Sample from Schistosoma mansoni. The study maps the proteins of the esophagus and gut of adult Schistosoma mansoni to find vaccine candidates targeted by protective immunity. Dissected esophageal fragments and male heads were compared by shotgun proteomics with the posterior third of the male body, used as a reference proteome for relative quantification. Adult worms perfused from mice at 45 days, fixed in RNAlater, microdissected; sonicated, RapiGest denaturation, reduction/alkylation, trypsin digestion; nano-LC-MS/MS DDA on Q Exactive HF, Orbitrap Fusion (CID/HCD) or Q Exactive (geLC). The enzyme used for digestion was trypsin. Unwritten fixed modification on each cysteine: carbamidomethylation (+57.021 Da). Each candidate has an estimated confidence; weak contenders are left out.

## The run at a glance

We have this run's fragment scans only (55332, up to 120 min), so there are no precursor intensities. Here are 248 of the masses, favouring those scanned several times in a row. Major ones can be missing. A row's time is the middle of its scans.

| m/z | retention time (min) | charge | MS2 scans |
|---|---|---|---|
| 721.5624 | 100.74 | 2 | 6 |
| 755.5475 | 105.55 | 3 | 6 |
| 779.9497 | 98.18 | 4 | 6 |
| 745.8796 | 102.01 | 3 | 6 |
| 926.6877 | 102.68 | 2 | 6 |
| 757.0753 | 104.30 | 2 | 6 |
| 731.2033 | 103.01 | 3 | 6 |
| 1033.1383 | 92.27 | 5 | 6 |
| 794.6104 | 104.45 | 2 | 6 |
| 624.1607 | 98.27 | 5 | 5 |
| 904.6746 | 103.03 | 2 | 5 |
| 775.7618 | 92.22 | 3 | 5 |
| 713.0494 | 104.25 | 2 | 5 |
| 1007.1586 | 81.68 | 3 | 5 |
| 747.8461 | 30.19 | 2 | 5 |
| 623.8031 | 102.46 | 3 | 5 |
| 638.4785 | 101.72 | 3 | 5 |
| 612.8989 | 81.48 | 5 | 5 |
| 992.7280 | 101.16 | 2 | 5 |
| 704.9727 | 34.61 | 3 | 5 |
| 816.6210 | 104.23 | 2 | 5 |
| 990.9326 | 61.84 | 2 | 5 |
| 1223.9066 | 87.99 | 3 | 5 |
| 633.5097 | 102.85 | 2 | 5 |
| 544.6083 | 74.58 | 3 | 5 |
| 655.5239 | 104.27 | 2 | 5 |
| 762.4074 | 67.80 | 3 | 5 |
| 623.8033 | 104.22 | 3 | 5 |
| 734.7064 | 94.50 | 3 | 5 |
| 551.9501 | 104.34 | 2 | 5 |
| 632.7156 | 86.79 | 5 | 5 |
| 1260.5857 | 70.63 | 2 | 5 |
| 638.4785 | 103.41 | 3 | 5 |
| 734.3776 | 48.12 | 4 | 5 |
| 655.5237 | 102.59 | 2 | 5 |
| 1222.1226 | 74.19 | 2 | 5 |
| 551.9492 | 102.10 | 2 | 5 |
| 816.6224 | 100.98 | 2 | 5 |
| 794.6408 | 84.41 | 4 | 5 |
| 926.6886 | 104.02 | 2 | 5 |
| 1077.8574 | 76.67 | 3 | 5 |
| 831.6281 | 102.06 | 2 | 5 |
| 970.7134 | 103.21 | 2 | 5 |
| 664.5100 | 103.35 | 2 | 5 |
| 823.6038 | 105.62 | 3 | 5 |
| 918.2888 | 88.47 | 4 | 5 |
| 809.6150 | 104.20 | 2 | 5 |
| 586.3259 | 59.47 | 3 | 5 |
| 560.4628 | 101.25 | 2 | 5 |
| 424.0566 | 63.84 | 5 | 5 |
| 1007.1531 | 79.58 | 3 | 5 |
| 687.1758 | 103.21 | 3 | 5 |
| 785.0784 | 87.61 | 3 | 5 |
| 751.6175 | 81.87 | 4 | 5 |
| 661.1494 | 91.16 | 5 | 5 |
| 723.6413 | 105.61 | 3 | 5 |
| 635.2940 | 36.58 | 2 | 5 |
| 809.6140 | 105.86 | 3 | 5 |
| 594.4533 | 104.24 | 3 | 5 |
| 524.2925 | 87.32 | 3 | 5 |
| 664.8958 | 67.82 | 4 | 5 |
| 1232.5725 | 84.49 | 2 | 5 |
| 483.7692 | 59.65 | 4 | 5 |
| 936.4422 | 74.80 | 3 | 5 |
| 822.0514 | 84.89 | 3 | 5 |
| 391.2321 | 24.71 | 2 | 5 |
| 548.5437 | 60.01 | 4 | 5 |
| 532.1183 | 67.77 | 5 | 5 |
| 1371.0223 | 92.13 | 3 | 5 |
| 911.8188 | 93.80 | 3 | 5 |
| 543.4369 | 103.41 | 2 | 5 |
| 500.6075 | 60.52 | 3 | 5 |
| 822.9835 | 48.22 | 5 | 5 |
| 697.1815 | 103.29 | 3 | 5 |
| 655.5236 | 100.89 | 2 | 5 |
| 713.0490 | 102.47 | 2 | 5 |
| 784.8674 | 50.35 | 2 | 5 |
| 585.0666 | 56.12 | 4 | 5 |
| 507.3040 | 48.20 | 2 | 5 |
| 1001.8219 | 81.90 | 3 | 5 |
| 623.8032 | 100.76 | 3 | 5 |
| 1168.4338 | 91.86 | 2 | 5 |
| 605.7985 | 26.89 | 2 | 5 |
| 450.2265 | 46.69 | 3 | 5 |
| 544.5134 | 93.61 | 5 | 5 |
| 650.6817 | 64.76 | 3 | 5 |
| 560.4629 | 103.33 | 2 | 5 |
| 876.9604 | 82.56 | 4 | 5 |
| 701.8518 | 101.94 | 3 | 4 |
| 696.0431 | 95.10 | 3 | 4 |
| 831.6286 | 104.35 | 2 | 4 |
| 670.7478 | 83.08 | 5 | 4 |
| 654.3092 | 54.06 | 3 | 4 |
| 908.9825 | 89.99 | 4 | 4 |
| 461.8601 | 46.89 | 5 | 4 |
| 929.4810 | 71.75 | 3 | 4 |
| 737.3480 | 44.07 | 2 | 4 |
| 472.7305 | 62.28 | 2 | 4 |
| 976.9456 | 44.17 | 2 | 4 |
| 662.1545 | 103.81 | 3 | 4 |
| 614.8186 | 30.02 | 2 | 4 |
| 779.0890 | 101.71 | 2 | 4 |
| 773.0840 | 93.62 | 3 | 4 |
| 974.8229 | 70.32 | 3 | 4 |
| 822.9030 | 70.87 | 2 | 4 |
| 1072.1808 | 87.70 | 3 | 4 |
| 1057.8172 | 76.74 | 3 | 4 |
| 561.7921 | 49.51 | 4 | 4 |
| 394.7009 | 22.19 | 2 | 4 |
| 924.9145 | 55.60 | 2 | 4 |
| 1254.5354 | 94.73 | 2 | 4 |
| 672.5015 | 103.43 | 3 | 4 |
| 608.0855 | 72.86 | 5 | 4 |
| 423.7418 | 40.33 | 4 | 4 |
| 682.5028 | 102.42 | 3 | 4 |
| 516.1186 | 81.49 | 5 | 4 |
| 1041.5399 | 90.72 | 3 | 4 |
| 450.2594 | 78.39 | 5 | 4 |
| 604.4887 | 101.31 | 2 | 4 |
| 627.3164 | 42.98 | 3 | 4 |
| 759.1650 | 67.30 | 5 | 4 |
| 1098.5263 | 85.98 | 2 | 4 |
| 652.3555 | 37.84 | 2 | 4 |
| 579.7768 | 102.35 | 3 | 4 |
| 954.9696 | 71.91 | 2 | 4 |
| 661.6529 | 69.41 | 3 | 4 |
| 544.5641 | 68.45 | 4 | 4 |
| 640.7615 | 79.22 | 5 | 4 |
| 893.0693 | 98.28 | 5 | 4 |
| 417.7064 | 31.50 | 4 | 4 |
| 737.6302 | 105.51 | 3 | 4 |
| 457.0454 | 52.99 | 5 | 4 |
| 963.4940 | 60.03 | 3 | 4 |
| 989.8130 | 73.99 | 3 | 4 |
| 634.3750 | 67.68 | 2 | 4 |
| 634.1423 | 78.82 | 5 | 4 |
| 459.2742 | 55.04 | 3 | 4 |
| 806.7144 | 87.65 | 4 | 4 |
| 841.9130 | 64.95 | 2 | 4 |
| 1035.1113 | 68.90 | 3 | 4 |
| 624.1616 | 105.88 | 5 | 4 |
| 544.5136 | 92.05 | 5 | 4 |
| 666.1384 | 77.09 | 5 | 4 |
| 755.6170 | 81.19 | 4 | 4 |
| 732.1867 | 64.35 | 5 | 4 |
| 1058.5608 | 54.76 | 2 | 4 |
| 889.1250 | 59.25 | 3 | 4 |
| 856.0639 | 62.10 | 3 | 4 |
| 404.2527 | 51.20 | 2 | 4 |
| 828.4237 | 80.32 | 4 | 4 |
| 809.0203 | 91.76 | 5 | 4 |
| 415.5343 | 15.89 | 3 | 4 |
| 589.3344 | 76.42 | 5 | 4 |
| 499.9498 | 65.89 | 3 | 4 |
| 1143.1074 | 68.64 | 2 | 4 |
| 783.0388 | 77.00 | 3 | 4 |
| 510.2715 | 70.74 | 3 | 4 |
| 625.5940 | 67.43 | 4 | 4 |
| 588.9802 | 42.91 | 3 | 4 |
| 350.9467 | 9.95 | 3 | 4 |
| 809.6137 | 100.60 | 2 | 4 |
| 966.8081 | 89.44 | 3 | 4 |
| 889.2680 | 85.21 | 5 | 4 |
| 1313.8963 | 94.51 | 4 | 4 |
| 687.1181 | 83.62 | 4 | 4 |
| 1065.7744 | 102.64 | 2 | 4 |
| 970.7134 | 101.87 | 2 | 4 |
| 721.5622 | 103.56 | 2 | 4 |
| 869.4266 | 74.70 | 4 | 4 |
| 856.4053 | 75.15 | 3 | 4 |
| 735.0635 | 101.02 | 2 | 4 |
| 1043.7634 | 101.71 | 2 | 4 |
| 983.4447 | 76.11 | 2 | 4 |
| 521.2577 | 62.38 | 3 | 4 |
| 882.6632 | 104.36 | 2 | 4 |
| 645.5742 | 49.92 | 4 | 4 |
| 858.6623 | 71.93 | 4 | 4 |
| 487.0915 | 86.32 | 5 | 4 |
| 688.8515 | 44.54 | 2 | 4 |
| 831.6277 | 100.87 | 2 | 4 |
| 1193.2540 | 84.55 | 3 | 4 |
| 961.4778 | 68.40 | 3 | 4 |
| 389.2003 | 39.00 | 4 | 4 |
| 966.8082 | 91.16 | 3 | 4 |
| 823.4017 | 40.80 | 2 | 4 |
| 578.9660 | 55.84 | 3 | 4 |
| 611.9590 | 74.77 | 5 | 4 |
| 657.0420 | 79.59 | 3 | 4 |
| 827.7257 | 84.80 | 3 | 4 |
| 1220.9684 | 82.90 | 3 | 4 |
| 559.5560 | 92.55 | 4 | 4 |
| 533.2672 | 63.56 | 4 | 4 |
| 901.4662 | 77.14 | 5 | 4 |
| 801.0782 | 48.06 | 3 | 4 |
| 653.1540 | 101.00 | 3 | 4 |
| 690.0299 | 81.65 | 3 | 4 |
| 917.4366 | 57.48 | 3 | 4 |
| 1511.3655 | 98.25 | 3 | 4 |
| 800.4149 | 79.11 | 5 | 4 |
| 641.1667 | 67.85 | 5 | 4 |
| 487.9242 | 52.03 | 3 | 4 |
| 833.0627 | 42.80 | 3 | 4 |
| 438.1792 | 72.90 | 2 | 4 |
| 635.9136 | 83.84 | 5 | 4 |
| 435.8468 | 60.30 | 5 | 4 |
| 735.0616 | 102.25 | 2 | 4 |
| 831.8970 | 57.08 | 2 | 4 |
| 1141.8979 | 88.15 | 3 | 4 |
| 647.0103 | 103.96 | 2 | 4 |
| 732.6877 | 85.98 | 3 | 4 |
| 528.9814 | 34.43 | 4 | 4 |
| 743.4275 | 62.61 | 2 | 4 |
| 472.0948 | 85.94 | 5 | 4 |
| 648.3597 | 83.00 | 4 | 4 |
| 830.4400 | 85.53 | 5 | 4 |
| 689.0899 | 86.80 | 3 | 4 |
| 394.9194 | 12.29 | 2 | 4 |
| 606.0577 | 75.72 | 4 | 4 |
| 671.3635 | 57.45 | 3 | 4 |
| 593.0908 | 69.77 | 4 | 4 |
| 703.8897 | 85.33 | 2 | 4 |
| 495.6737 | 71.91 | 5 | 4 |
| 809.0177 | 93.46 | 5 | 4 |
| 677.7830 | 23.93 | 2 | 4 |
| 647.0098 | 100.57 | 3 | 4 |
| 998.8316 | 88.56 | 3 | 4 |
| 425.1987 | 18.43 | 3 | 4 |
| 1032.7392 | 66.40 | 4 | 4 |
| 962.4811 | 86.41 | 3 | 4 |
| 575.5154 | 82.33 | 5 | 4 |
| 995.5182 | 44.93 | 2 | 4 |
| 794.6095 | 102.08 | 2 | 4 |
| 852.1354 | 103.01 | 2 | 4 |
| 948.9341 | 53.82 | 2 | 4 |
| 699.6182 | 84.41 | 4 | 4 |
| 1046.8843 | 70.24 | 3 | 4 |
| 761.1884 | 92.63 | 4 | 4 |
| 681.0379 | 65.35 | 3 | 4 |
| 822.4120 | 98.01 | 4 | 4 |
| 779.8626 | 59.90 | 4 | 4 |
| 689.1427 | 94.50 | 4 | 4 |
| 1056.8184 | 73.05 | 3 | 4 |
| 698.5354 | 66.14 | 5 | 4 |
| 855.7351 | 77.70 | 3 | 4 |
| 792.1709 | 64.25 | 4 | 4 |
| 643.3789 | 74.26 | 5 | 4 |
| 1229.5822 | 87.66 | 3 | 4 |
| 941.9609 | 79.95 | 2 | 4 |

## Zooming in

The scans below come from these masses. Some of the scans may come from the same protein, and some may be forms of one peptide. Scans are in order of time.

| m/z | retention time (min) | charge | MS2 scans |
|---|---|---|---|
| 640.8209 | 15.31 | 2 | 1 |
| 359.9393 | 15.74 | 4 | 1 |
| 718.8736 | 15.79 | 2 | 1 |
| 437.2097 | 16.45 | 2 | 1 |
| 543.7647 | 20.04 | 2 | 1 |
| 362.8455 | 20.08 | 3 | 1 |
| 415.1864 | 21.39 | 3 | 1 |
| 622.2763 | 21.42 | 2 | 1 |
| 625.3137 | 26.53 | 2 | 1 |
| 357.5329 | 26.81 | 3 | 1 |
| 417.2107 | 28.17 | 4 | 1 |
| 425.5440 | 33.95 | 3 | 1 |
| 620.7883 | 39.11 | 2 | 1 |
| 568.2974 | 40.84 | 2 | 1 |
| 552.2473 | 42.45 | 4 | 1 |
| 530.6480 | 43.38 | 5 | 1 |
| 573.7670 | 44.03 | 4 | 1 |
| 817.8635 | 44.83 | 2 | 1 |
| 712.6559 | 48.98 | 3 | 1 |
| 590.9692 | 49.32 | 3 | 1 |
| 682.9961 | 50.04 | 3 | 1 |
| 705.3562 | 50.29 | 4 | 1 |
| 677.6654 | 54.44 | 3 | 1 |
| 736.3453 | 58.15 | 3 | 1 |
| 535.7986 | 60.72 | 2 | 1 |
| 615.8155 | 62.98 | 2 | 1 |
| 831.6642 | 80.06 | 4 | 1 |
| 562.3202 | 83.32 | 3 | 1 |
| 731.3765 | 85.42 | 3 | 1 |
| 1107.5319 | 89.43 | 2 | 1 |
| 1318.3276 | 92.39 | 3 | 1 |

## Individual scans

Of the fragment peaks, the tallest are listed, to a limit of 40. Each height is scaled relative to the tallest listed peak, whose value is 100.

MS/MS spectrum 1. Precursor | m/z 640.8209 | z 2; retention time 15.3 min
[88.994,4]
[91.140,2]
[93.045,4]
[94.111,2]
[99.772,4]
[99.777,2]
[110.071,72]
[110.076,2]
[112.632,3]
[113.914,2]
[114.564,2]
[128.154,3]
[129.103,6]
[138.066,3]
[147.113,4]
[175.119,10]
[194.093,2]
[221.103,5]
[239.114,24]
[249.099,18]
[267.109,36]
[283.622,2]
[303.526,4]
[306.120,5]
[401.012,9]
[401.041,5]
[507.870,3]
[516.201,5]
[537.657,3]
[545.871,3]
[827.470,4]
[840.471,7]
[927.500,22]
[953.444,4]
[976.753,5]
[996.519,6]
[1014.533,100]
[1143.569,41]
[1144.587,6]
Peaks accounted for: 175.119 y1 +R, 840.471 y7, 927.500 y8 +S, 1014.533 y9 +S, 1143.569 y10 +E, 267.109 b2 +HE, 996.519 y9-H2O, 249.099 b2-H2O, 239.114 a2, 110.071 imm. H
Shortlist:
1. HESSTVTQVHR (99%)
Source protein: Ras-related protein Rab-13 (Q26554)

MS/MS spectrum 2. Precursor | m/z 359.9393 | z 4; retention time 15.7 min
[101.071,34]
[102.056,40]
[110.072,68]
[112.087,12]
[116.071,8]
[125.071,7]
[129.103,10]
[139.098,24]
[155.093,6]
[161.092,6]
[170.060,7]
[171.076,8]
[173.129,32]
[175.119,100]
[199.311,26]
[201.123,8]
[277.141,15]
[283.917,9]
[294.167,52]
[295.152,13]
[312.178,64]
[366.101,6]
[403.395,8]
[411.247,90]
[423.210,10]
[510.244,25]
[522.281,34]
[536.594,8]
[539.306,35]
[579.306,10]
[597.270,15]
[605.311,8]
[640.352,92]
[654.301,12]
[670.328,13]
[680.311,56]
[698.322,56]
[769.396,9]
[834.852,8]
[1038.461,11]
Peaks accounted for: 175.119 y1 +R, 312.178 y2 +H, 411.247 y3 +V, 539.306 y4 +Q, 640.352 y5 +T, 294.167 b2 +RH, 423.210 b3 +E, 510.244 b4 +S, 597.270 b5 +S, 698.322 b6 +T, 295.152 y2-NH3, 522.281 y4-NH3, 277.141 b2-NH3, 680.311 b6-H2O, 670.328 a6, 173.129 internal-TV-CO, 201.123 internal-TV, 101.071 imm. Q, 102.056 imm. E, 110.072 imm. H, 112.087 imm. R-NH3
Shortlist:
1. RHESSTVTQVHR (99%)
Source protein: Ras-related protein Rab-13 (Q26554)

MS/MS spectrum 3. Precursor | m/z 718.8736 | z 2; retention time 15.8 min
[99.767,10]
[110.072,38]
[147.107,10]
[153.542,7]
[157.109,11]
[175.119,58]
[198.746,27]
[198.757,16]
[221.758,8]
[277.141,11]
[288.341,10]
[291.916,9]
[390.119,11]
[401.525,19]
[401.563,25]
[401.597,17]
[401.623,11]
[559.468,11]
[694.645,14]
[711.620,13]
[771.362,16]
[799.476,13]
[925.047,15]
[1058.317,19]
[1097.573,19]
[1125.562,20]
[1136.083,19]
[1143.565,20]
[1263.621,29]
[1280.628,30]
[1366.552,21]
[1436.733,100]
Peaks accounted for: 175.119 y1 +R, 1143.565 y10, 1280.628 y11 +H, 1125.562 b10, 157.109 y1-H2O, 1263.621 y11-NH3, 277.141 b2-NH3, 1097.573 a10, 1436.733 precursor, 110.072 imm. H
Shortlist:
1. RHESSTVTQVHR (90%)
Source protein: Ras-related protein Rab-13 (Q26554)

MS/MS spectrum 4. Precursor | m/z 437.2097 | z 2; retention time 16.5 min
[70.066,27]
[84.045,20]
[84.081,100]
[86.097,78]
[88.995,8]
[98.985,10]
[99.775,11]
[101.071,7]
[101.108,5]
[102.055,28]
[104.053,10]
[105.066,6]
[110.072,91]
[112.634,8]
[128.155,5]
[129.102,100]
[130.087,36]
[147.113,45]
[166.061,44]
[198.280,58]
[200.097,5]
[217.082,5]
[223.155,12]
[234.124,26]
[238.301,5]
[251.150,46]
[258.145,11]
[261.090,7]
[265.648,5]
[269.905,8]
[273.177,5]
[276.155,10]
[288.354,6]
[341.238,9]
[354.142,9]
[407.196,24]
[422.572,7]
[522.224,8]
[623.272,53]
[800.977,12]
Peaks accounted for: 147.113 y1 +K, 276.155 y2 +E, 407.196 y3 +M, 522.224 y4 +D, 623.272 y5 +T, 251.150 b2 +IH, 129.102 y1-H2O, 130.087 y1-NH3, 258.145 y2-H2O, 223.155 a2, 217.082 internal-TD, 261.090 internal-ME, 354.142 internal-HTD, 84.045 imm. E-H2O, 84.081 imm. K-NH3, 86.097 imm. L/I, 101.108 imm. K, 102.055 imm. E, 104.053 imm. M, 110.072 imm. H
Shortlist:
1. IHTDMEK (99%)
Source protein: Obg-like ATPase 1 (G4VSL7)

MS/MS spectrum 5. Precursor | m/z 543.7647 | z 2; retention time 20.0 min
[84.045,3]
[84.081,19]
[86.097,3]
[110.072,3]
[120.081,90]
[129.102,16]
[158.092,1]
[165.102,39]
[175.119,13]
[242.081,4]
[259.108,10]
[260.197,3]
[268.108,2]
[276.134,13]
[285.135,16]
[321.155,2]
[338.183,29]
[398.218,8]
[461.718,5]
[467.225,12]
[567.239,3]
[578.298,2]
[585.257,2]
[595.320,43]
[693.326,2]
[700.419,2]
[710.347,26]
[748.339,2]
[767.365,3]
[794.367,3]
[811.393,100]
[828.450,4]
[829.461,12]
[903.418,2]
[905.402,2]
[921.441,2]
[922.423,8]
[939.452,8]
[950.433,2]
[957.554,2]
Peaks accounted for: 175.119 y1 +R, 338.183 y2 +Y, 467.225 y3 +E, 595.320 y4 +K, 710.347 y5 +D, 811.393 y6 +T, 939.452 y7 +Q, 276.134 b2 +FQ, 158.092 y1-NH3, 321.155 y2-NH3, 578.298 y4-NH3, 693.326 y5-NH3, 794.367 y6-NH3, 921.441 y7-H2O, 922.423 y7-NH3, 461.718 y7-NH3++, 259.108 b2-NH3, 84.045 imm. E-H2O, 84.081 imm. K-NH3, 120.081 imm. F
Shortlist:
1. FQTDKEYR (99%)
Source protein: Gynecophoral canal protein (A0A3Q0KVH0)

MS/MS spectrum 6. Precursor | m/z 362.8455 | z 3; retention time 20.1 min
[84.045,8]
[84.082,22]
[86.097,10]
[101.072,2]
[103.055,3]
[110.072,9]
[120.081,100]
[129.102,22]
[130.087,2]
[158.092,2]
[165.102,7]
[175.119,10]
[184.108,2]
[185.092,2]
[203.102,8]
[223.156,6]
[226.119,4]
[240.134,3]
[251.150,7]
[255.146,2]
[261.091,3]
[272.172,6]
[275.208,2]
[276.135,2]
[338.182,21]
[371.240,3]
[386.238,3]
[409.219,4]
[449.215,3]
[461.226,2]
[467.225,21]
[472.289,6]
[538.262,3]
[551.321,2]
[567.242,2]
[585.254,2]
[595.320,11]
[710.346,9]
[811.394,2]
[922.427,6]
Same neutral mass as scan 5, in a different charge state and at about the same time. Shared peaks include scan 5's b2, y1, y2, y3, y4, y5 and y6.
Peaks accounted for: 175.119 y1 +R, 338.182 y2 +Y, 467.225 y3 +E, 595.320 y4 +K, 710.346 y5 +D, 811.394 y6 +T, 276.135 b2 +FQ, 158.092 y1-NH3, 449.215 y3-H2O, 922.427 y7-NH3, 461.226 y7-H2O++, 84.045 imm. E-H2O, 84.082 imm. K-NH3, 101.072 imm. Q, 120.081 imm. F
Shortlist:
1. FQTDKEYR (99%)
Source protein: Gynecophoral canal protein (A0A3Q0KVH0)

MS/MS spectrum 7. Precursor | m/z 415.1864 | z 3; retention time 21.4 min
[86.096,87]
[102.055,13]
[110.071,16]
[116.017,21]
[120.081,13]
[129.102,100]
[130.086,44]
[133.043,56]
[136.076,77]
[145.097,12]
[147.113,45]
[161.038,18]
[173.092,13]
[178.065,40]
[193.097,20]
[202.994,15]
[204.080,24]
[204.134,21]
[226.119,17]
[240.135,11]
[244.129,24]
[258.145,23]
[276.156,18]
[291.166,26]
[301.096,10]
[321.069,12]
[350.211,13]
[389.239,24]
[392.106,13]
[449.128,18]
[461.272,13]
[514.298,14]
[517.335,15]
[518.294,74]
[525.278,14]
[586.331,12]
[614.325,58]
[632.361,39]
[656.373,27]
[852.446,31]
Peaks accounted for: 147.113 y1 +K, 276.156 y2 +E, 389.239 y3 +I, 517.335 y4 +K, 632.361 y5 +D, 852.446 y7 +GY, 321.069 b2 +CC, 392.106 b3 +A, 449.128 b4 +G, 129.102 y1-H2O, 130.086 y1-NH3, 258.145 y2-H2O, 133.043 a1, 244.129 internal-DK, 86.096 imm. L/I, 102.055 imm. E, 136.076 imm. Y
Shortlist:
1. CCAGYDKIEK (99%)
Source protein: Gynecophoral canal protein (A0A3Q0KVH0)
Apparently also in the isolation window: RKEAEIGGLSGK [z=3] - 204.134 y2, 291.166 y3, 461.272 y5, 518.294 y6, 614.325 b5

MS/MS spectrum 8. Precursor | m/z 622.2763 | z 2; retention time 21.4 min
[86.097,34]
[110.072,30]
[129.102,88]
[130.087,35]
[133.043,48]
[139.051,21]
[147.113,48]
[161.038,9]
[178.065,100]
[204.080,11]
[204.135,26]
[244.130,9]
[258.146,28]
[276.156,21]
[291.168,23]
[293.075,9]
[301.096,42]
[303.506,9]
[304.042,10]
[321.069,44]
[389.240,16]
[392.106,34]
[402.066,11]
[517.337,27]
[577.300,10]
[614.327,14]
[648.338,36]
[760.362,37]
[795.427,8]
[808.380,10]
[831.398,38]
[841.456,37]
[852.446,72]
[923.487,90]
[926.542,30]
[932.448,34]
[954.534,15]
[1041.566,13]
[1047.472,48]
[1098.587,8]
The same neutral mass as scan 7, in a different charge state and at about the same time. The peaks in common include that scan's b2, b3, y1, y2, y3, y4 and y7.
Peaks accounted for: 147.113 y1 +K, 276.156 y2 +E, 389.240 y3 +I, 517.337 y4 +K, 795.427 y6 +YD, 852.446 y7 +G, 923.487 y8 +A, 321.069 b2 +CC, 392.106 b3 +A, 129.102 y1-H2O, 130.087 y1-NH3, 258.146 y2-H2O, 133.043 a1, 293.075 a2, 244.130 internal-DK, 86.097 imm. L/I
Shortlist:
1. CCAGYDKIEK (99%)
Source protein: Gynecophoral canal protein (A0A3Q0KVH0)
Apparently also in the isolation window: RKEAEIGGLSGK [z=2] - 204.135 y2, 291.168 y3, 614.327 b5, 841.456 b8, 954.534 b9, 1041.566 b10, 1098.587 b11

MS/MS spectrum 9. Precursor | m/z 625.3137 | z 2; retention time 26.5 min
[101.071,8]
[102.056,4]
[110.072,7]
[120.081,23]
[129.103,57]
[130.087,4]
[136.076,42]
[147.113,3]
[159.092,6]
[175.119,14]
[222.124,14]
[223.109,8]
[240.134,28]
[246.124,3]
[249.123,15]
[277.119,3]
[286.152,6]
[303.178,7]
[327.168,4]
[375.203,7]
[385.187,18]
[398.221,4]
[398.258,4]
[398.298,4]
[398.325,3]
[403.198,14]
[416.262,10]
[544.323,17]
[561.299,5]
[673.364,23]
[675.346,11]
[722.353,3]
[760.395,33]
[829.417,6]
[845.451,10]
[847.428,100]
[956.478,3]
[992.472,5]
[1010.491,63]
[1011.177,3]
Peaks accounted for: 175.119 y1 +R, 303.178 y2 +Q, 416.262 y3 +L, 544.323 y4 +Q, 673.364 y5 +E, 760.395 y6 +S, 847.428 y7 +S, 1010.491 y8 +Y, 240.134 b2 +[-17.0265]-QK, 403.198 b3 +Y, 286.152 y2-NH3, 829.417 y7-H2O, 992.472 y8-H2O, 222.124 b2-H2O, 223.109 b2-NH3, 385.187 b3-H2O, 375.203 a3, 101.071 imm. Q, 102.056 imm. E, 136.076 imm. Y
Shortlist:
1. [-17.0265]-QKYSSEQLQR (99%)
Source protein: Gynecophoral canal protein (A0A3Q0KVH0)

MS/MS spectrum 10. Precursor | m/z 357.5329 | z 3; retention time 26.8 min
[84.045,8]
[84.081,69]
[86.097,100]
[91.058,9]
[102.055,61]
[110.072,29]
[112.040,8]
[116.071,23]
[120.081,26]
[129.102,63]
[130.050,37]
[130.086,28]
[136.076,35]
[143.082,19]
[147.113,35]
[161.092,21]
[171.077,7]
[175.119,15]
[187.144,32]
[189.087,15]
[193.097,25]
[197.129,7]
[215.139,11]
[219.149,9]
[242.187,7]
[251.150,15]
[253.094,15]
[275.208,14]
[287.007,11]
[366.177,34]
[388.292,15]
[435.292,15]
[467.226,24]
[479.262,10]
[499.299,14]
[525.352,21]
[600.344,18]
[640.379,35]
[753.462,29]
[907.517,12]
Peaks accounted for: 147.113 y1 +K, 275.208 y2 +K, 388.292 y3 +L, 525.352 y4 +H, 640.379 y5 +D, 753.462 y6 +L, 130.050 b1 +[+42.0106]-S, 129.102 y1-H2O, 130.086 y1-NH3, 102.055 a1, 189.087 a2, 187.144 internal-TL-CO, 197.129 internal-TL-H2O, 215.139 internal-TL, 242.187 internal-LK, 251.150 internal-HL, 253.094 internal-DH, 366.177 internal-LDH, 467.226 internal-TLDH, 479.262 internal-LDHL, 84.081 imm. K-NH3, 86.097 imm. L/I, 110.072 imm. H
Shortlist:
1. [+42.0106]-SSTLDHLKK (99%)
Source protein: Transaldolase (G4LZK0)

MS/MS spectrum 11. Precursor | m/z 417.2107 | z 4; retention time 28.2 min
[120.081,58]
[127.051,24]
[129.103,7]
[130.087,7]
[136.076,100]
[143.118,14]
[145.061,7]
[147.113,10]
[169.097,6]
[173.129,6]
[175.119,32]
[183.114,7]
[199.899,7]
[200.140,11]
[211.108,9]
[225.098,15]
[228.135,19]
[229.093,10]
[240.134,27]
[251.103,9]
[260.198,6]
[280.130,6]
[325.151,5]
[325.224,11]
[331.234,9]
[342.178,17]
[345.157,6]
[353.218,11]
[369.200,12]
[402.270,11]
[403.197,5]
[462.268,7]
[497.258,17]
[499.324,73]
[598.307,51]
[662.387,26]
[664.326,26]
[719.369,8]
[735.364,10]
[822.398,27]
Peaks accounted for: 175.119 y1 +R, 369.200 y3 +GH, 497.258 y4 +Q, 598.307 y5 +T, 735.364 y6 +H, 822.398 y7 +S, 228.135 b2 +LN, 342.178 b3 +N, 211.108 b2-NH3, 325.151 b3-NH3, 200.140 a2, 120.081 imm. F
Shortlist:
1. LNNIGNFASHTQGHR (99%)
Source protein: Gynecophoral canal protein (A0A3Q0KVH0)

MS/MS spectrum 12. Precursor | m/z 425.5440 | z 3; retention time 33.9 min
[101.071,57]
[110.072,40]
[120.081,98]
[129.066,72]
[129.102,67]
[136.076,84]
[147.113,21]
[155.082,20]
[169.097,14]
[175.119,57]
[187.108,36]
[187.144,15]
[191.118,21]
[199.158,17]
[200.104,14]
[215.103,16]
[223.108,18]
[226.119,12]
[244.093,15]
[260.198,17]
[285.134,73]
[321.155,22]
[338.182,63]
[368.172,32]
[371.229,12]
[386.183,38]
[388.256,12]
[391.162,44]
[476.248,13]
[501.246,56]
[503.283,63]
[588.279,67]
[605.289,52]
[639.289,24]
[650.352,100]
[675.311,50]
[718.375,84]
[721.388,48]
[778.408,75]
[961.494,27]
Peaks accounted for: 175.119 y1 +R, 338.182 y2 +Y, 501.246 y3 +Y, 588.279 y4 +S, 675.311 y5 +S, 285.134 b2 +FH, 386.183 b3 +T, 321.155 y2-NH3, 368.172 b3-H2O, 110.072 imm. H, 120.081 imm. F, 136.076 imm. Y
Shortlist:
1. FHTITSSYYR (99%)
Source protein: Ras-related protein Rab-13 (Q26554)
Apparently also in the isolation window: VDVDKLEETAR [z=3] - 215.103 b2, 476.248 y4, 605.289 y5, 718.375 y6, 961.494 y8

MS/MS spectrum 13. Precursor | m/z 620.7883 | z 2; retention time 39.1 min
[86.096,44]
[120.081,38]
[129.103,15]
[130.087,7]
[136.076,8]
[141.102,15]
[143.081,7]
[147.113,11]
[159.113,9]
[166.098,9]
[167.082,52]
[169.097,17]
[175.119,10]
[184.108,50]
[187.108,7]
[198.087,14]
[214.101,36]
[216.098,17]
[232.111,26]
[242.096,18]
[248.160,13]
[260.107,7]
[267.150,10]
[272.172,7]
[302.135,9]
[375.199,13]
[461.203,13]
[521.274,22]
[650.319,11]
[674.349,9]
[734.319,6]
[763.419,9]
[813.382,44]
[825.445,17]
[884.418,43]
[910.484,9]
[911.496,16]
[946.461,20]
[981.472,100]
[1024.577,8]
Peaks accounted for: 147.113 y1 +K, 248.160 y2 +T, 521.274 y4 +CL, 650.319 y5 +E, 813.382 y6 +Y, 884.418 y7 +A, 981.472 y8 +P, 260.107 b2 +QM, 129.103 y1-H2O, 130.087 y1-NH3, 242.096 b2-H2O, 232.111 a2, 141.102 internal-PA-CO, 169.097 internal-PA, 461.203 internal-PAYE, 734.319 internal-PAYECL, 86.096 imm. L/I, 136.076 imm. Y
Shortlist:
1. QMPAYECLTK (99%)
Source protein: Obg-like ATPase 1 (G4VSL7)

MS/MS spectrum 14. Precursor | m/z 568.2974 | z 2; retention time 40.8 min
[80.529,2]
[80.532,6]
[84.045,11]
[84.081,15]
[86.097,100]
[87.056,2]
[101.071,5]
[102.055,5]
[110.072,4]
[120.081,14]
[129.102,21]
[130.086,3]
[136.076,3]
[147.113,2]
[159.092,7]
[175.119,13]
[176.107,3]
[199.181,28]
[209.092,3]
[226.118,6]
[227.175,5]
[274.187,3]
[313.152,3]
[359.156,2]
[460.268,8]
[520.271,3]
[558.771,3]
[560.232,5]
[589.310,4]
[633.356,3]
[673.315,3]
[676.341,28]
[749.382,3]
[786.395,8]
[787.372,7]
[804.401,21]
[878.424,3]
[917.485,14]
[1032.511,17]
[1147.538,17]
Peaks accounted for: 175.119 y1 +R, 460.268 b4, 676.341 b6 +TD, 787.372 b7-H2O, 84.045 imm. E-H2O, 84.081 imm. K-NH3, 102.055 imm. E
Shortlist:
1. MTVKTDERR (50%)
Source protein: Afadin (A0A5K4F3K5), if the peptide is right

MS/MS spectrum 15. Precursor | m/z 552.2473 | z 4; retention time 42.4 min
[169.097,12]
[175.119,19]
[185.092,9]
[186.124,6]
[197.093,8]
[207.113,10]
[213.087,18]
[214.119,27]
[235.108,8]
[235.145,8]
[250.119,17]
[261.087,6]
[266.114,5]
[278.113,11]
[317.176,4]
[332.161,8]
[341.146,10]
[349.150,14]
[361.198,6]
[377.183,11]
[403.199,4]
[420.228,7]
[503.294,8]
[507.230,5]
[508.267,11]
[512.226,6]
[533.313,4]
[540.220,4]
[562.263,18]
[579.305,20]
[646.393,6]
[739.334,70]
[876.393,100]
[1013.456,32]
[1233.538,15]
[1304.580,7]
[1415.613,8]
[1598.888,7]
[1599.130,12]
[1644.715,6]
Peaks accounted for: 175.119 y1 +R, 361.198 y2 +W, 508.267 y3 +F, 579.305 y4 +A, 739.334 y5 +C, 876.393 y6 +H, 1013.456 y7 +H, 507.230 y7++, 1233.538 y9 +GY, 1304.580 y10 +A, 1644.715 y13 +PDQ, 214.119 b2 +VN, 377.183 b3 +Y, 562.263 b5 +AN, 1415.613 y11-NH3, 197.093 b2-NH3, 186.124 a2, 185.092 internal-PD-CO, 207.113 internal-YA-CO, 213.087 internal-PD, 235.108 internal-YA, 250.119 internal-NY-CO, 278.113 internal-NY, 341.146 internal-PDQ, 349.150 internal-NYA
Shortlist:
1. VNYANPDQAGYHHCAFWR (99%)
Source protein: Gynecophoral canal protein (A0A3Q0KVH0)

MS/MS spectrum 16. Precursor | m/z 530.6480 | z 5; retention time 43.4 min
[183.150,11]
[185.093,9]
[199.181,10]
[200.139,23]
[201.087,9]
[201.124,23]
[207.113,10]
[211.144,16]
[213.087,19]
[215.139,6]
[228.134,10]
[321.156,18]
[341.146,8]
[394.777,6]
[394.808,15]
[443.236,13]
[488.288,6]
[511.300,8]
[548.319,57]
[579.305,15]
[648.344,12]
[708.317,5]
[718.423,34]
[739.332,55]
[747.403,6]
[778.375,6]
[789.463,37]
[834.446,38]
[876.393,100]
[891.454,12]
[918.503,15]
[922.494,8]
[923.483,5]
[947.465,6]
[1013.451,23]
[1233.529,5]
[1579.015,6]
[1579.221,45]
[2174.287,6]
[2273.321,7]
Against scan 15, this peptide measures about 443.24 Da heavier. The peaks in common include that scan's y4, y5, y6, y7 and y9.
Peaks accounted for: 579.305 y4, 739.332 y5 +C, 876.393 y6 +H, 1013.451 y7 +H, 1233.529 y9 +GY, 201.124 b2 +IS, 891.454 b8, 341.146 internal-PDQ
Shortlist:
1. ISDKVNYANPDQAGYHHCAFWR (90%)
Source protein: Gynecophoral canal protein (A0A3Q0KVH0)

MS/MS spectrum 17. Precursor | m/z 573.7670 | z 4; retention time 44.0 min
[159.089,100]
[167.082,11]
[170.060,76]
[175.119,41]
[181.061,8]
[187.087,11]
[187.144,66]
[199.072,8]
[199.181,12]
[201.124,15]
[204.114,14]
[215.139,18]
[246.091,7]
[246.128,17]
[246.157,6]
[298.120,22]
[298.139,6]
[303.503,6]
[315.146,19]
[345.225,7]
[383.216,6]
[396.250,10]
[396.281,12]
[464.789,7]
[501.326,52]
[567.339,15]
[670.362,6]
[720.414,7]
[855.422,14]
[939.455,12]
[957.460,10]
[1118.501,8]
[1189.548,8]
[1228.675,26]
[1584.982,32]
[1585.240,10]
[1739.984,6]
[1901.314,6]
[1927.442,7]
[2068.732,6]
Peaks accounted for: 175.119 y1 +R, 501.326 y4 +GIR, 464.789 y8++, 1228.675 y11 +AND, 315.146 b2 +WQ, 670.362 y6-NH3, 298.120 b2-NH3, 159.089 imm. W
Shortlist:
1. WQMNEDEMANDKLADGIRR (90%)
Source protein: Transaldolase (G4LZK0)

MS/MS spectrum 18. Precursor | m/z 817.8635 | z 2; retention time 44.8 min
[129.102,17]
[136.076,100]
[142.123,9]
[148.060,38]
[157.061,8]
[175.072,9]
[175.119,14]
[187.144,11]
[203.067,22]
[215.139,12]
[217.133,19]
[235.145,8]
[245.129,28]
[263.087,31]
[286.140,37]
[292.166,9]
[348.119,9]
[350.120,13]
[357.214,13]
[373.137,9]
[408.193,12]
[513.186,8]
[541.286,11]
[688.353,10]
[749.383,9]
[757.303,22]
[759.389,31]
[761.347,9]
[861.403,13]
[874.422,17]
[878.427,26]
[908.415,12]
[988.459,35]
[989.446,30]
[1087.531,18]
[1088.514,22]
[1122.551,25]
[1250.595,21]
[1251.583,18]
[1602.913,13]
Peaks accounted for: 148.060 y1 +E, 263.087 y2 +D, 350.120 y3 +S, 513.186 y4 +Y, 757.303 y6 +PF, 215.139 b2 +LT, 749.383 b6, 878.427 b7 +E, 1122.551 b9 +PF, 861.403 b7-NH3, 187.144 a2, 373.137 internal-NEE, 408.193 internal-PFY, 136.076 imm. Y
Shortlist:
1. LTYKNEEPFYSDE (99%)
Source protein: Glucose transport protein (GTP4, Q26581)
Apparently also in the isolation window: LGDVYVNDAFGTAHR [z=2] - 175.119 y1, 286.140 b3, 541.286 y5, 688.353 y6, 759.389 y7, 874.422 y8, 988.459 y9, 1087.531 y10, 1250.595 y11

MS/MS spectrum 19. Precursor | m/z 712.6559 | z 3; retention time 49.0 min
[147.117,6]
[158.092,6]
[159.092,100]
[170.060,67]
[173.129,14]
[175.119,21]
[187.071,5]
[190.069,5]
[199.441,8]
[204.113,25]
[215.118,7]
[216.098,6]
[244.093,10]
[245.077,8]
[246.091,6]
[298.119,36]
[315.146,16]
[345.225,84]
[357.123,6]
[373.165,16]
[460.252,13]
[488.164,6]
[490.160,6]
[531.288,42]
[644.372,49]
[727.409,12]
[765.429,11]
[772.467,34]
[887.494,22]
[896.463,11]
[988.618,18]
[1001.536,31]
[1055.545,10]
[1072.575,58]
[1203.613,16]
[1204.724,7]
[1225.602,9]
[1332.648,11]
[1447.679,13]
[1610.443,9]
Compared with scan 17, the neutral mass is about 156.09 Da lighter. The peaks in common include that scan's b2 and y1. Moved by the same mass: that scan's y4 to 345.225 (y3 here), y11 to 1072.575 (y10 here).
Peaks accounted for: 175.119 y1 +R, 345.225 y3 +GI, 460.252 y4 +D, 531.288 y5 +A, 644.372 y6 +L, 772.467 y7 +K, 887.494 y8 +D, 1001.536 y9 +N, 1072.575 y10 +A, 1203.613 y11 +M, 1332.648 y12 +E, 1447.679 y13 +D, 315.146 b2 +WQ, 158.092 y1-NH3, 1055.545 y10-NH3, 298.119 b2-NH3, 187.071 internal-AD, 216.098 internal-NE-CO, 244.093 internal-NE, 245.077 internal-ED, 246.091 internal-MN, 488.164 internal-NEDE, 490.160 internal-MNED, 159.092 imm. W
Shortlist:
1. WQMNEDEMANDKLADGIR (99%)
Source protein: Transaldolase (G4LZK0)

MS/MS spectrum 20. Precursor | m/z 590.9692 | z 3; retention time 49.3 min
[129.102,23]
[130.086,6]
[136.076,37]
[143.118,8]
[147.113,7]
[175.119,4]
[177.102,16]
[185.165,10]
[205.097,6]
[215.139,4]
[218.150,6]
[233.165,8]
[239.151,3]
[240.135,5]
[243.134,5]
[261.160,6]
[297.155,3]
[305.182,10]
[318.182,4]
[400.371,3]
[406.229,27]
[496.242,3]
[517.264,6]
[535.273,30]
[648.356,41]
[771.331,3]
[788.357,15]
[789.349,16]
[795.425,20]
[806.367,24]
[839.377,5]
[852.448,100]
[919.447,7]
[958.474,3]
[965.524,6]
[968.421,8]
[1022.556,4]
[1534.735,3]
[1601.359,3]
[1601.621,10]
Peaks accounted for: 147.113 y1 +K, 218.150 y2 +A, 305.182 y3 +S, 406.229 y4 +T, 535.273 y5 +E, 648.356 y6 +L, 795.425 y7 +F, 852.448 y8 +G, 965.524 y9 +I, 1022.556 y10 +G, 806.367 b7, 919.447 b8 +I, 129.102 y1-H2O, 130.086 y1-NH3, 517.264 y5-H2O, 239.151 b2-H2O, 240.135 b2-NH3, 788.357 b7-H2O, 789.349 b7-NH3, 958.474 b9-H2O, 177.102 internal-GF-CO, 205.097 internal-GF, 215.139 internal-LE-CO, 233.165 internal-FL-CO, 243.134 internal-LE, 261.160 internal-FL, 318.182 internal-IGF, 136.076 imm. Y
Shortlist:
1. QKAEEYGIGFLETSAK (99%)
Source protein: Ras-related protein Rab-13 (Q26554)

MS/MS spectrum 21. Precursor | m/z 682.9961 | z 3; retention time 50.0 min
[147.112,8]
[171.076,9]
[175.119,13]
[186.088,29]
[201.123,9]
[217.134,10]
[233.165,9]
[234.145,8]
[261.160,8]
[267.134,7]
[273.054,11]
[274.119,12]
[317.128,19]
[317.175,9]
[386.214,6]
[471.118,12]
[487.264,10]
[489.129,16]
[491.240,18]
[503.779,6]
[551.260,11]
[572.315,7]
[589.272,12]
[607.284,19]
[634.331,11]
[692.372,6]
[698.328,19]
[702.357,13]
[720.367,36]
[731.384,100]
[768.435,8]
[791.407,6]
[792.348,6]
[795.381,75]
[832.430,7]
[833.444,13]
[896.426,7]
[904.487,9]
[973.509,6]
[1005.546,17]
Peaks accounted for: 175.119 y1 +R, 551.260 y4 +TM[+15.9949]Q, 698.328 y5 +F, 795.381 y6 +P, 896.426 y7 +T, 607.284 b6, 720.367 b7 +I, 833.444 b8 +I, 904.487 b9 +A, 386.214 y3-CH4SO, 487.264 y4-CH4SO, 634.331 y5-CH4SO, 731.384 y6-CH4SO, 832.430 y7-CH4SO, 589.272 b6-H2O, 702.357 b7-H2O, 973.509 b10-H2O, 692.372 a7
Shortlist:
1. LPDGHSIIASCTPFTM[+15.9949]QR (99%)
Source protein: Gynecophoral canal protein (A0A3Q0KVH0)

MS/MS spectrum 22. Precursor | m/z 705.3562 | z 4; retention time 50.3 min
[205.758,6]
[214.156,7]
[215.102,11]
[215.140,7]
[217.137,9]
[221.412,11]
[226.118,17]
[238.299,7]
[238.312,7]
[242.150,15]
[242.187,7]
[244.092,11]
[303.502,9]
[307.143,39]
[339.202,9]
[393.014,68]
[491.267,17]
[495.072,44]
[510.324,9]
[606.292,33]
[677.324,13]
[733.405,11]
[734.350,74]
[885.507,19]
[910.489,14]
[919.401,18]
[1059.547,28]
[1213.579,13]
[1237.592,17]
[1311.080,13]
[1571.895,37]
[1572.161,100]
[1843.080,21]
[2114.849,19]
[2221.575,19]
Peaks accounted for: no ion series assigned
Shortlist: no reliable match

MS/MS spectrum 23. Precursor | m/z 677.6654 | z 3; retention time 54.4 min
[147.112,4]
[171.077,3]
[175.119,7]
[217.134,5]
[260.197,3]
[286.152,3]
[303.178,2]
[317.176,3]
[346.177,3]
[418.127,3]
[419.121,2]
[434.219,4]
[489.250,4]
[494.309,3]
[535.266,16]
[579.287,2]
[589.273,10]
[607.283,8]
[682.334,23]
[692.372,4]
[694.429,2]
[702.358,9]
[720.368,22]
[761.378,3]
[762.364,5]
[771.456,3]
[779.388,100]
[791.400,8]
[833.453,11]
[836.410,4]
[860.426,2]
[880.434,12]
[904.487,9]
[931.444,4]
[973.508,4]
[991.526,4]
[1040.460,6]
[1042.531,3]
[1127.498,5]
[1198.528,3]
Against scan 21, this peptide measures about 15.99 Da lighter. The peaks in common include that scan's b6, b7, b8, b9 and y1. Moved by the same mass: scan 21's y4 to 535.266, y5 to 682.334, y6 to 779.388, y7 to 880.434.
Peaks accounted for: 175.119 y1 +R, 303.178 y2 +Q, 434.219 y3 +M, 535.266 y4 +T, 682.334 y5 +F, 779.388 y6 +P, 880.434 y7 +T, 1040.460 y8 +C, 1127.498 y9 +S, 1198.528 y10 +A, 607.283 b6, 720.368 b7 +I, 833.453 b8 +I, 904.487 b9 +A, 991.526 b10 +S, 286.152 y2-NH3, 761.378 y6-H2O, 762.364 y6-NH3, 589.273 b6-H2O, 702.358 b7-H2O, 973.508 b10-H2O, 579.287 a6, 692.372 a7, 346.177 internal-TPF
Shortlist:
1. LPDGHSIIASCTPFTMQR (99%)
Source protein: Gynecophoral canal protein (A0A3Q0KVH0)

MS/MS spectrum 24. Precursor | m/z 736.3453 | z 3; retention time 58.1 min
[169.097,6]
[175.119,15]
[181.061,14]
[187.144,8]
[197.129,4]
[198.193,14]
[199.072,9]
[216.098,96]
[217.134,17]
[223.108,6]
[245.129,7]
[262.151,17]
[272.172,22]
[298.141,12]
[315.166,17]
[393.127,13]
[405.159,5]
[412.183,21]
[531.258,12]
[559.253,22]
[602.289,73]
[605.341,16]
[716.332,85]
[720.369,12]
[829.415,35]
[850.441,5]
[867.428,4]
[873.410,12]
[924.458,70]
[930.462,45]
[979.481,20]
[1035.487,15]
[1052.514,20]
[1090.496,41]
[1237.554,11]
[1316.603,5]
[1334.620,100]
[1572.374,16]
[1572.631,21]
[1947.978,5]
Peaks accounted for: 175.119 y1 +R, 262.151 y2 +S, 602.289 y5 +PNE, 716.332 y6 +N, 829.415 y7 +I, 930.462 y8 +T, 1090.496 y9 +C, 1237.554 y10 +F, 1334.620 y11 +P, 216.098 b2 +SQ, 315.166 b3 +V, 873.410 b8, 1316.603 y11-H2O, 199.072 b2-NH3, 298.141 b3-NH3, 169.097 internal-PA, 197.129 internal-VP, 217.134 internal-FP-CO, 245.129 internal-FP, 405.159 internal-PFC, 412.183 internal-PAEN, 559.253 internal-PAENF
Shortlist:
1. SQVPAENFPFCTINPNESR (99%)
Source protein: Obg-like ATPase 1 (G4VSL7)

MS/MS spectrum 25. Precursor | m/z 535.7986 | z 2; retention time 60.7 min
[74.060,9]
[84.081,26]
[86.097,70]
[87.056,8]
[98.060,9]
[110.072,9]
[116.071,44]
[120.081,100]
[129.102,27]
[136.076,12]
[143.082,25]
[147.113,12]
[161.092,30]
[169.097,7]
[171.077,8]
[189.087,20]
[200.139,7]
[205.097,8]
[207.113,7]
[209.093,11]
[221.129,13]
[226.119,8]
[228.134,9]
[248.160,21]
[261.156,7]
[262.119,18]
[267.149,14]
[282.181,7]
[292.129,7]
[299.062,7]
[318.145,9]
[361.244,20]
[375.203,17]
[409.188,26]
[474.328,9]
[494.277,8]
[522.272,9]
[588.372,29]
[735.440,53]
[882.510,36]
Peaks accounted for: 147.113 y1 +K, 248.160 y2 +T, 361.244 y3 +L, 474.328 y4 +I, 588.372 y5 +N, 735.440 y6 +F, 882.510 y7 +F, 189.087 b2 +ST, 129.102 y1-H2O, 171.077 b2-H2O, 318.145 b3-H2O, 161.092 a2, 200.139 internal-NI-CO, 228.134 internal-NI, 262.119 internal-FN, 375.203 internal-FNI, 409.188 internal-FFN, 522.272 internal-FFNI, 74.060 imm. T, 84.081 imm. K-NH3, 86.097 imm. L/I, 87.056 imm. N, 120.081 imm. F
Shortlist:
1. STFFNILTK (99%)
Source protein: Obg-like ATPase 1 (G4VSL7)

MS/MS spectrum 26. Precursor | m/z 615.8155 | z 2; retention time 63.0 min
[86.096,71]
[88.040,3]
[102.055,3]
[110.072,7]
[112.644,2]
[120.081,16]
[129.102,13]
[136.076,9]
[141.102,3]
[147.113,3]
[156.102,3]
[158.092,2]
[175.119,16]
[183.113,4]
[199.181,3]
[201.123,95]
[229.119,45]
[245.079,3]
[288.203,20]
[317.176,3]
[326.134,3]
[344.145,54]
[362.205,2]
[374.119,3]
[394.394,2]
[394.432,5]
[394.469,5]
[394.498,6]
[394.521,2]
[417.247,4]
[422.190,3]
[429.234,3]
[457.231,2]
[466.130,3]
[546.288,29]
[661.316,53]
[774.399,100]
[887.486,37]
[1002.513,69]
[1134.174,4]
Peaks accounted for: 175.119 y1 +R, 288.203 y2 +L, 417.247 y3 +E, 546.288 y4 +E, 661.316 y5 +D, 774.399 y6 +I, 887.486 y7 +I, 1002.513 y8 +D, 229.119 b2 +DL, 344.145 b3 +D, 457.231 b4 +I, 158.092 y1-NH3, 326.134 b3-H2O, 88.040 a1, 201.123 a2, 429.234 a4, 245.079 internal-DE, 374.119 internal-DEE, 86.096 imm. L/I, 102.055 imm. E
Shortlist:
1. DLDIIDEELR (99%)
Source protein: Obg-like ATPase 1 (G4VSL7)

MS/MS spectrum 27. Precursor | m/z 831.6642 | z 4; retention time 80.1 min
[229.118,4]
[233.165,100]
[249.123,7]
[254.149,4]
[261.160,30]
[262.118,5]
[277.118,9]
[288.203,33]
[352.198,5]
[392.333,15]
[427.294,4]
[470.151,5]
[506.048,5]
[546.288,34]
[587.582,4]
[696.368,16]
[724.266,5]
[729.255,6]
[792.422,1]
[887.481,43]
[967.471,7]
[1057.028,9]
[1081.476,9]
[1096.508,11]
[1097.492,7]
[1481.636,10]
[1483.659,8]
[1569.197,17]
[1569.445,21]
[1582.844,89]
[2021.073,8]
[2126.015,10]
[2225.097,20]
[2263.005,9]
Against scan 26, the neutral mass is about 2093.01 Da heavier. Shared peaks include scan 26's y2, y4 and y7.
Peaks accounted for: 288.203 y2 +LR, 546.288 y4 +EE, 887.481 y7 +IID, 1582.844 y13, 261.160 b2 +LF, 1096.508 b19-NH3++, 233.165 a2, 229.118 internal-DI, 249.123 internal-FE-CO, 277.118 internal-FE, 352.198 internal-ITH, 696.368 internal-PVRDLD
Shortlist:
1. LFENEDITHIEGDIDPVRDLDIIDEELR (60%)
Source protein: Obg-like ATPase 1 (G4VSL7), if the peptide is right

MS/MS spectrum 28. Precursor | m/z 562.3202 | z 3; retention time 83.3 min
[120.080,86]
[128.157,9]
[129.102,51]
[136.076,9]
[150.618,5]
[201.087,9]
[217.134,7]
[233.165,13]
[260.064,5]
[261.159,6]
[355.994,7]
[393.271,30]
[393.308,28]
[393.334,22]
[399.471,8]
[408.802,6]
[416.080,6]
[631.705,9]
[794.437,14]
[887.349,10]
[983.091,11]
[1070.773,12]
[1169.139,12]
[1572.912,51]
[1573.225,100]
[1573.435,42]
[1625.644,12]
Peaks accounted for: no ion series assigned
Shortlist: no peptide assigned

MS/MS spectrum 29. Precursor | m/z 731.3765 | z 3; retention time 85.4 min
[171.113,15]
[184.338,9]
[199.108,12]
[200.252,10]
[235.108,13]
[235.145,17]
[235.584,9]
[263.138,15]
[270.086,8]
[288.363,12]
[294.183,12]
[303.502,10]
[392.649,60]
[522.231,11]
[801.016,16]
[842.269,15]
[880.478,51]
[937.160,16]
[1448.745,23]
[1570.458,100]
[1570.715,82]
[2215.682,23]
Peaks accounted for: 294.183 y2 +FK, 880.478 y8, 263.138 b2 +YV, 235.145 a2
Shortlist:
1. YVEESFVPTFISTIGIDFK (60%)
Source protein: Ras-related protein Rab-13 (Q26554), if the peptide is right

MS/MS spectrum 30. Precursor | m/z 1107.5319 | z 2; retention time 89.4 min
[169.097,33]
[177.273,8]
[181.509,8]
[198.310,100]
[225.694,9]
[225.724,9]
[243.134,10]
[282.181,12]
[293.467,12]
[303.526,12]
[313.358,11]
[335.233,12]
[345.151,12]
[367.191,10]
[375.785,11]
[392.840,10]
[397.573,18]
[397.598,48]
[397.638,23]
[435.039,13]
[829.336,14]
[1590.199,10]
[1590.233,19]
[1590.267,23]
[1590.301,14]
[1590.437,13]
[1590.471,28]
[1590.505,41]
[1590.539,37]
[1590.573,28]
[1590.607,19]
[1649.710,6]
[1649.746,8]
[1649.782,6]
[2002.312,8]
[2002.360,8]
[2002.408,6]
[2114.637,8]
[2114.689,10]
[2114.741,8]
Peaks accounted for: 243.134 b2 +LE
Shortlist:
1. LEFLCETDTNGKEKTLCR (25%)
Source protein: a variant or close relative of Gynecophoral canal protein (A0A3Q0KVH0), if the peptide is right

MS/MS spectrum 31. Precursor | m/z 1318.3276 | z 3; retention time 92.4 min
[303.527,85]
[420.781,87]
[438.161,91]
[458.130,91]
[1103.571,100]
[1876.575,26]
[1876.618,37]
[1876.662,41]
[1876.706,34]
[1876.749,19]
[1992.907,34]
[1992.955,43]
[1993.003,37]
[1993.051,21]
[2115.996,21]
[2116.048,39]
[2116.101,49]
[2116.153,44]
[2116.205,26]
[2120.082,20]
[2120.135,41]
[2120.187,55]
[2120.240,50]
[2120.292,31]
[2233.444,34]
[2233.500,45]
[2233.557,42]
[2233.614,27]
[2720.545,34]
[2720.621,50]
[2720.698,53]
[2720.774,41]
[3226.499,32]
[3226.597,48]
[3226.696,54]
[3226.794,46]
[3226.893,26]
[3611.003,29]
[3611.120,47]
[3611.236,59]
Peaks accounted for: no ion series assigned
Shortlist: no reliable match

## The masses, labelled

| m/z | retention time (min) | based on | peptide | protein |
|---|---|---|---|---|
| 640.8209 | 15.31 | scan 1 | HESSTVTQVHR | Ras-related protein Rab-13 (Q26554) |
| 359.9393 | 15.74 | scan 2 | RHESSTVTQVHR | Ras-related protein Rab-13 (Q26554) |
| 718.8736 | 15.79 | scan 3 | RHESSTVTQVHR | Ras-related protein Rab-13 (Q26554) |
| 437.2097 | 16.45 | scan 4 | IHTDMEK | Obg-like ATPase 1 (G4VSL7) |
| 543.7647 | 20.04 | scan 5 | FQTDKEYR | Gynecophoral canal protein (A0A3Q0KVH0) |
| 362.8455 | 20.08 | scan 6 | FQTDKEYR | Gynecophoral canal protein (A0A3Q0KVH0) |
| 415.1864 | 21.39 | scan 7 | CCAGYDKIEK | Gynecophoral canal protein (A0A3Q0KVH0) |
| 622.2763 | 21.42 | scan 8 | CCAGYDKIEK | Gynecophoral canal protein (A0A3Q0KVH0) |
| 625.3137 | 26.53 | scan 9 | [-17.0265]-QKYSSEQLQR | Gynecophoral canal protein (A0A3Q0KVH0) |
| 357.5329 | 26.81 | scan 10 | [+42.0106]-SSTLDHLKK | Transaldolase (G4LZK0) |
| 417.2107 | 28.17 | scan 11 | LNNIGNFASHTQGHR | Gynecophoral canal protein (A0A3Q0KVH0) |
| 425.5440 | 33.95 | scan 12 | FHTITSSYYR | Ras-related protein Rab-13 (Q26554) |
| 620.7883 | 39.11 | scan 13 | QMPAYECLTK | Obg-like ATPase 1 (G4VSL7) |
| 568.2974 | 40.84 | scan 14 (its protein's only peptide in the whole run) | MTVKTDERR (uncertain) | Afadin (A0A5K4F3K5), if the peptide is right (rests on one peptide) |
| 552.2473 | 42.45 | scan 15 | VNYANPDQAGYHHCAFWR | Gynecophoral canal protein (A0A3Q0KVH0) |
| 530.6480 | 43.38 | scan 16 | ISDKVNYANPDQAGYHHCAFWR | Gynecophoral canal protein (A0A3Q0KVH0) |
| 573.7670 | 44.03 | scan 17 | WQMNEDEMANDKLADGIRR | Transaldolase (G4LZK0) |
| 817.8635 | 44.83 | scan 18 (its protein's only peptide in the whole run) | LTYKNEEPFYSDE | GTP4 (rests on one peptide) |
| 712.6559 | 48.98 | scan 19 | WQMNEDEMANDKLADGIR | Transaldolase (G4LZK0) |
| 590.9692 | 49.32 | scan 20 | QKAEEYGIGFLETSAK | Ras-related protein Rab-13 (Q26554) |
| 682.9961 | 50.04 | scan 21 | LPDGHSIIASCTPFTM[+15.9949]QR | Gynecophoral canal protein (A0A3Q0KVH0) |
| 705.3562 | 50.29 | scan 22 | unlabelled | - |
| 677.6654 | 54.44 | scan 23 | LPDGHSIIASCTPFTMQR | Gynecophoral canal protein (A0A3Q0KVH0) |
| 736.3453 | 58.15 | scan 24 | SQVPAENFPFCTINPNESR | Obg-like ATPase 1 (G4VSL7) |
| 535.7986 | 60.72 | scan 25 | STFFNILTK | Obg-like ATPase 1 (G4VSL7) |
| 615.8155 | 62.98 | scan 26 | DLDIIDEELR | Obg-like ATPase 1 (G4VSL7) |
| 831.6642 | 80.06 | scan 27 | LFENEDITHIEGDIDPVRDLDIIDEELR (uncertain) | Obg-like ATPase 1 (G4VSL7), if the peptide is right |
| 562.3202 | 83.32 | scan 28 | unlabelled | - |
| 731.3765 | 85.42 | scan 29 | YVEESFVPTFISTIGIDFK (uncertain) | Ras-related protein Rab-13 (Q26554), if the peptide is right |
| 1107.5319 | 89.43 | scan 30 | LEFLCETDTNGKEKTLCR (only a guess) | a variant or close relative of Gynecophoral canal protein (A0A3Q0KVH0), if the peptide is right |
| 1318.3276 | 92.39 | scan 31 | unlabelled | - |

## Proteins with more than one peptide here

- Scans 1, 2, 3, 12 and 20: 4 peptides of Ras-related protein Rab-13 (Q26554). These scans cover residues 71-80, 139-154 and 178-189 of its 205 residues. Scan 29 may belong here too.
- Scans 4, 13, 24, 25 and 26: 5 peptides of Obg-like ATPase 1 (G4VSL7). These scans cover residues 35-62, 143-152, 178-187 and 332-338 of its 396 residues. Scan 27 may belong here too.
- Scans 5, 6, 7, 8, 9, 11, 15, 16, 21 and 23: 7 peptides of Gynecophoral canal protein (A0A3Q0KVH0). These scans cover residues 35-74, 85-94, 293-302, 447-454 and 469-483 of its 760 residues. Scan 30 may belong here too.
- Scans 10, 17 and 19: 3 peptides of Transaldolase (G4LZK0). These scans cover residues 2-10 and 290-308 of its 331 residues.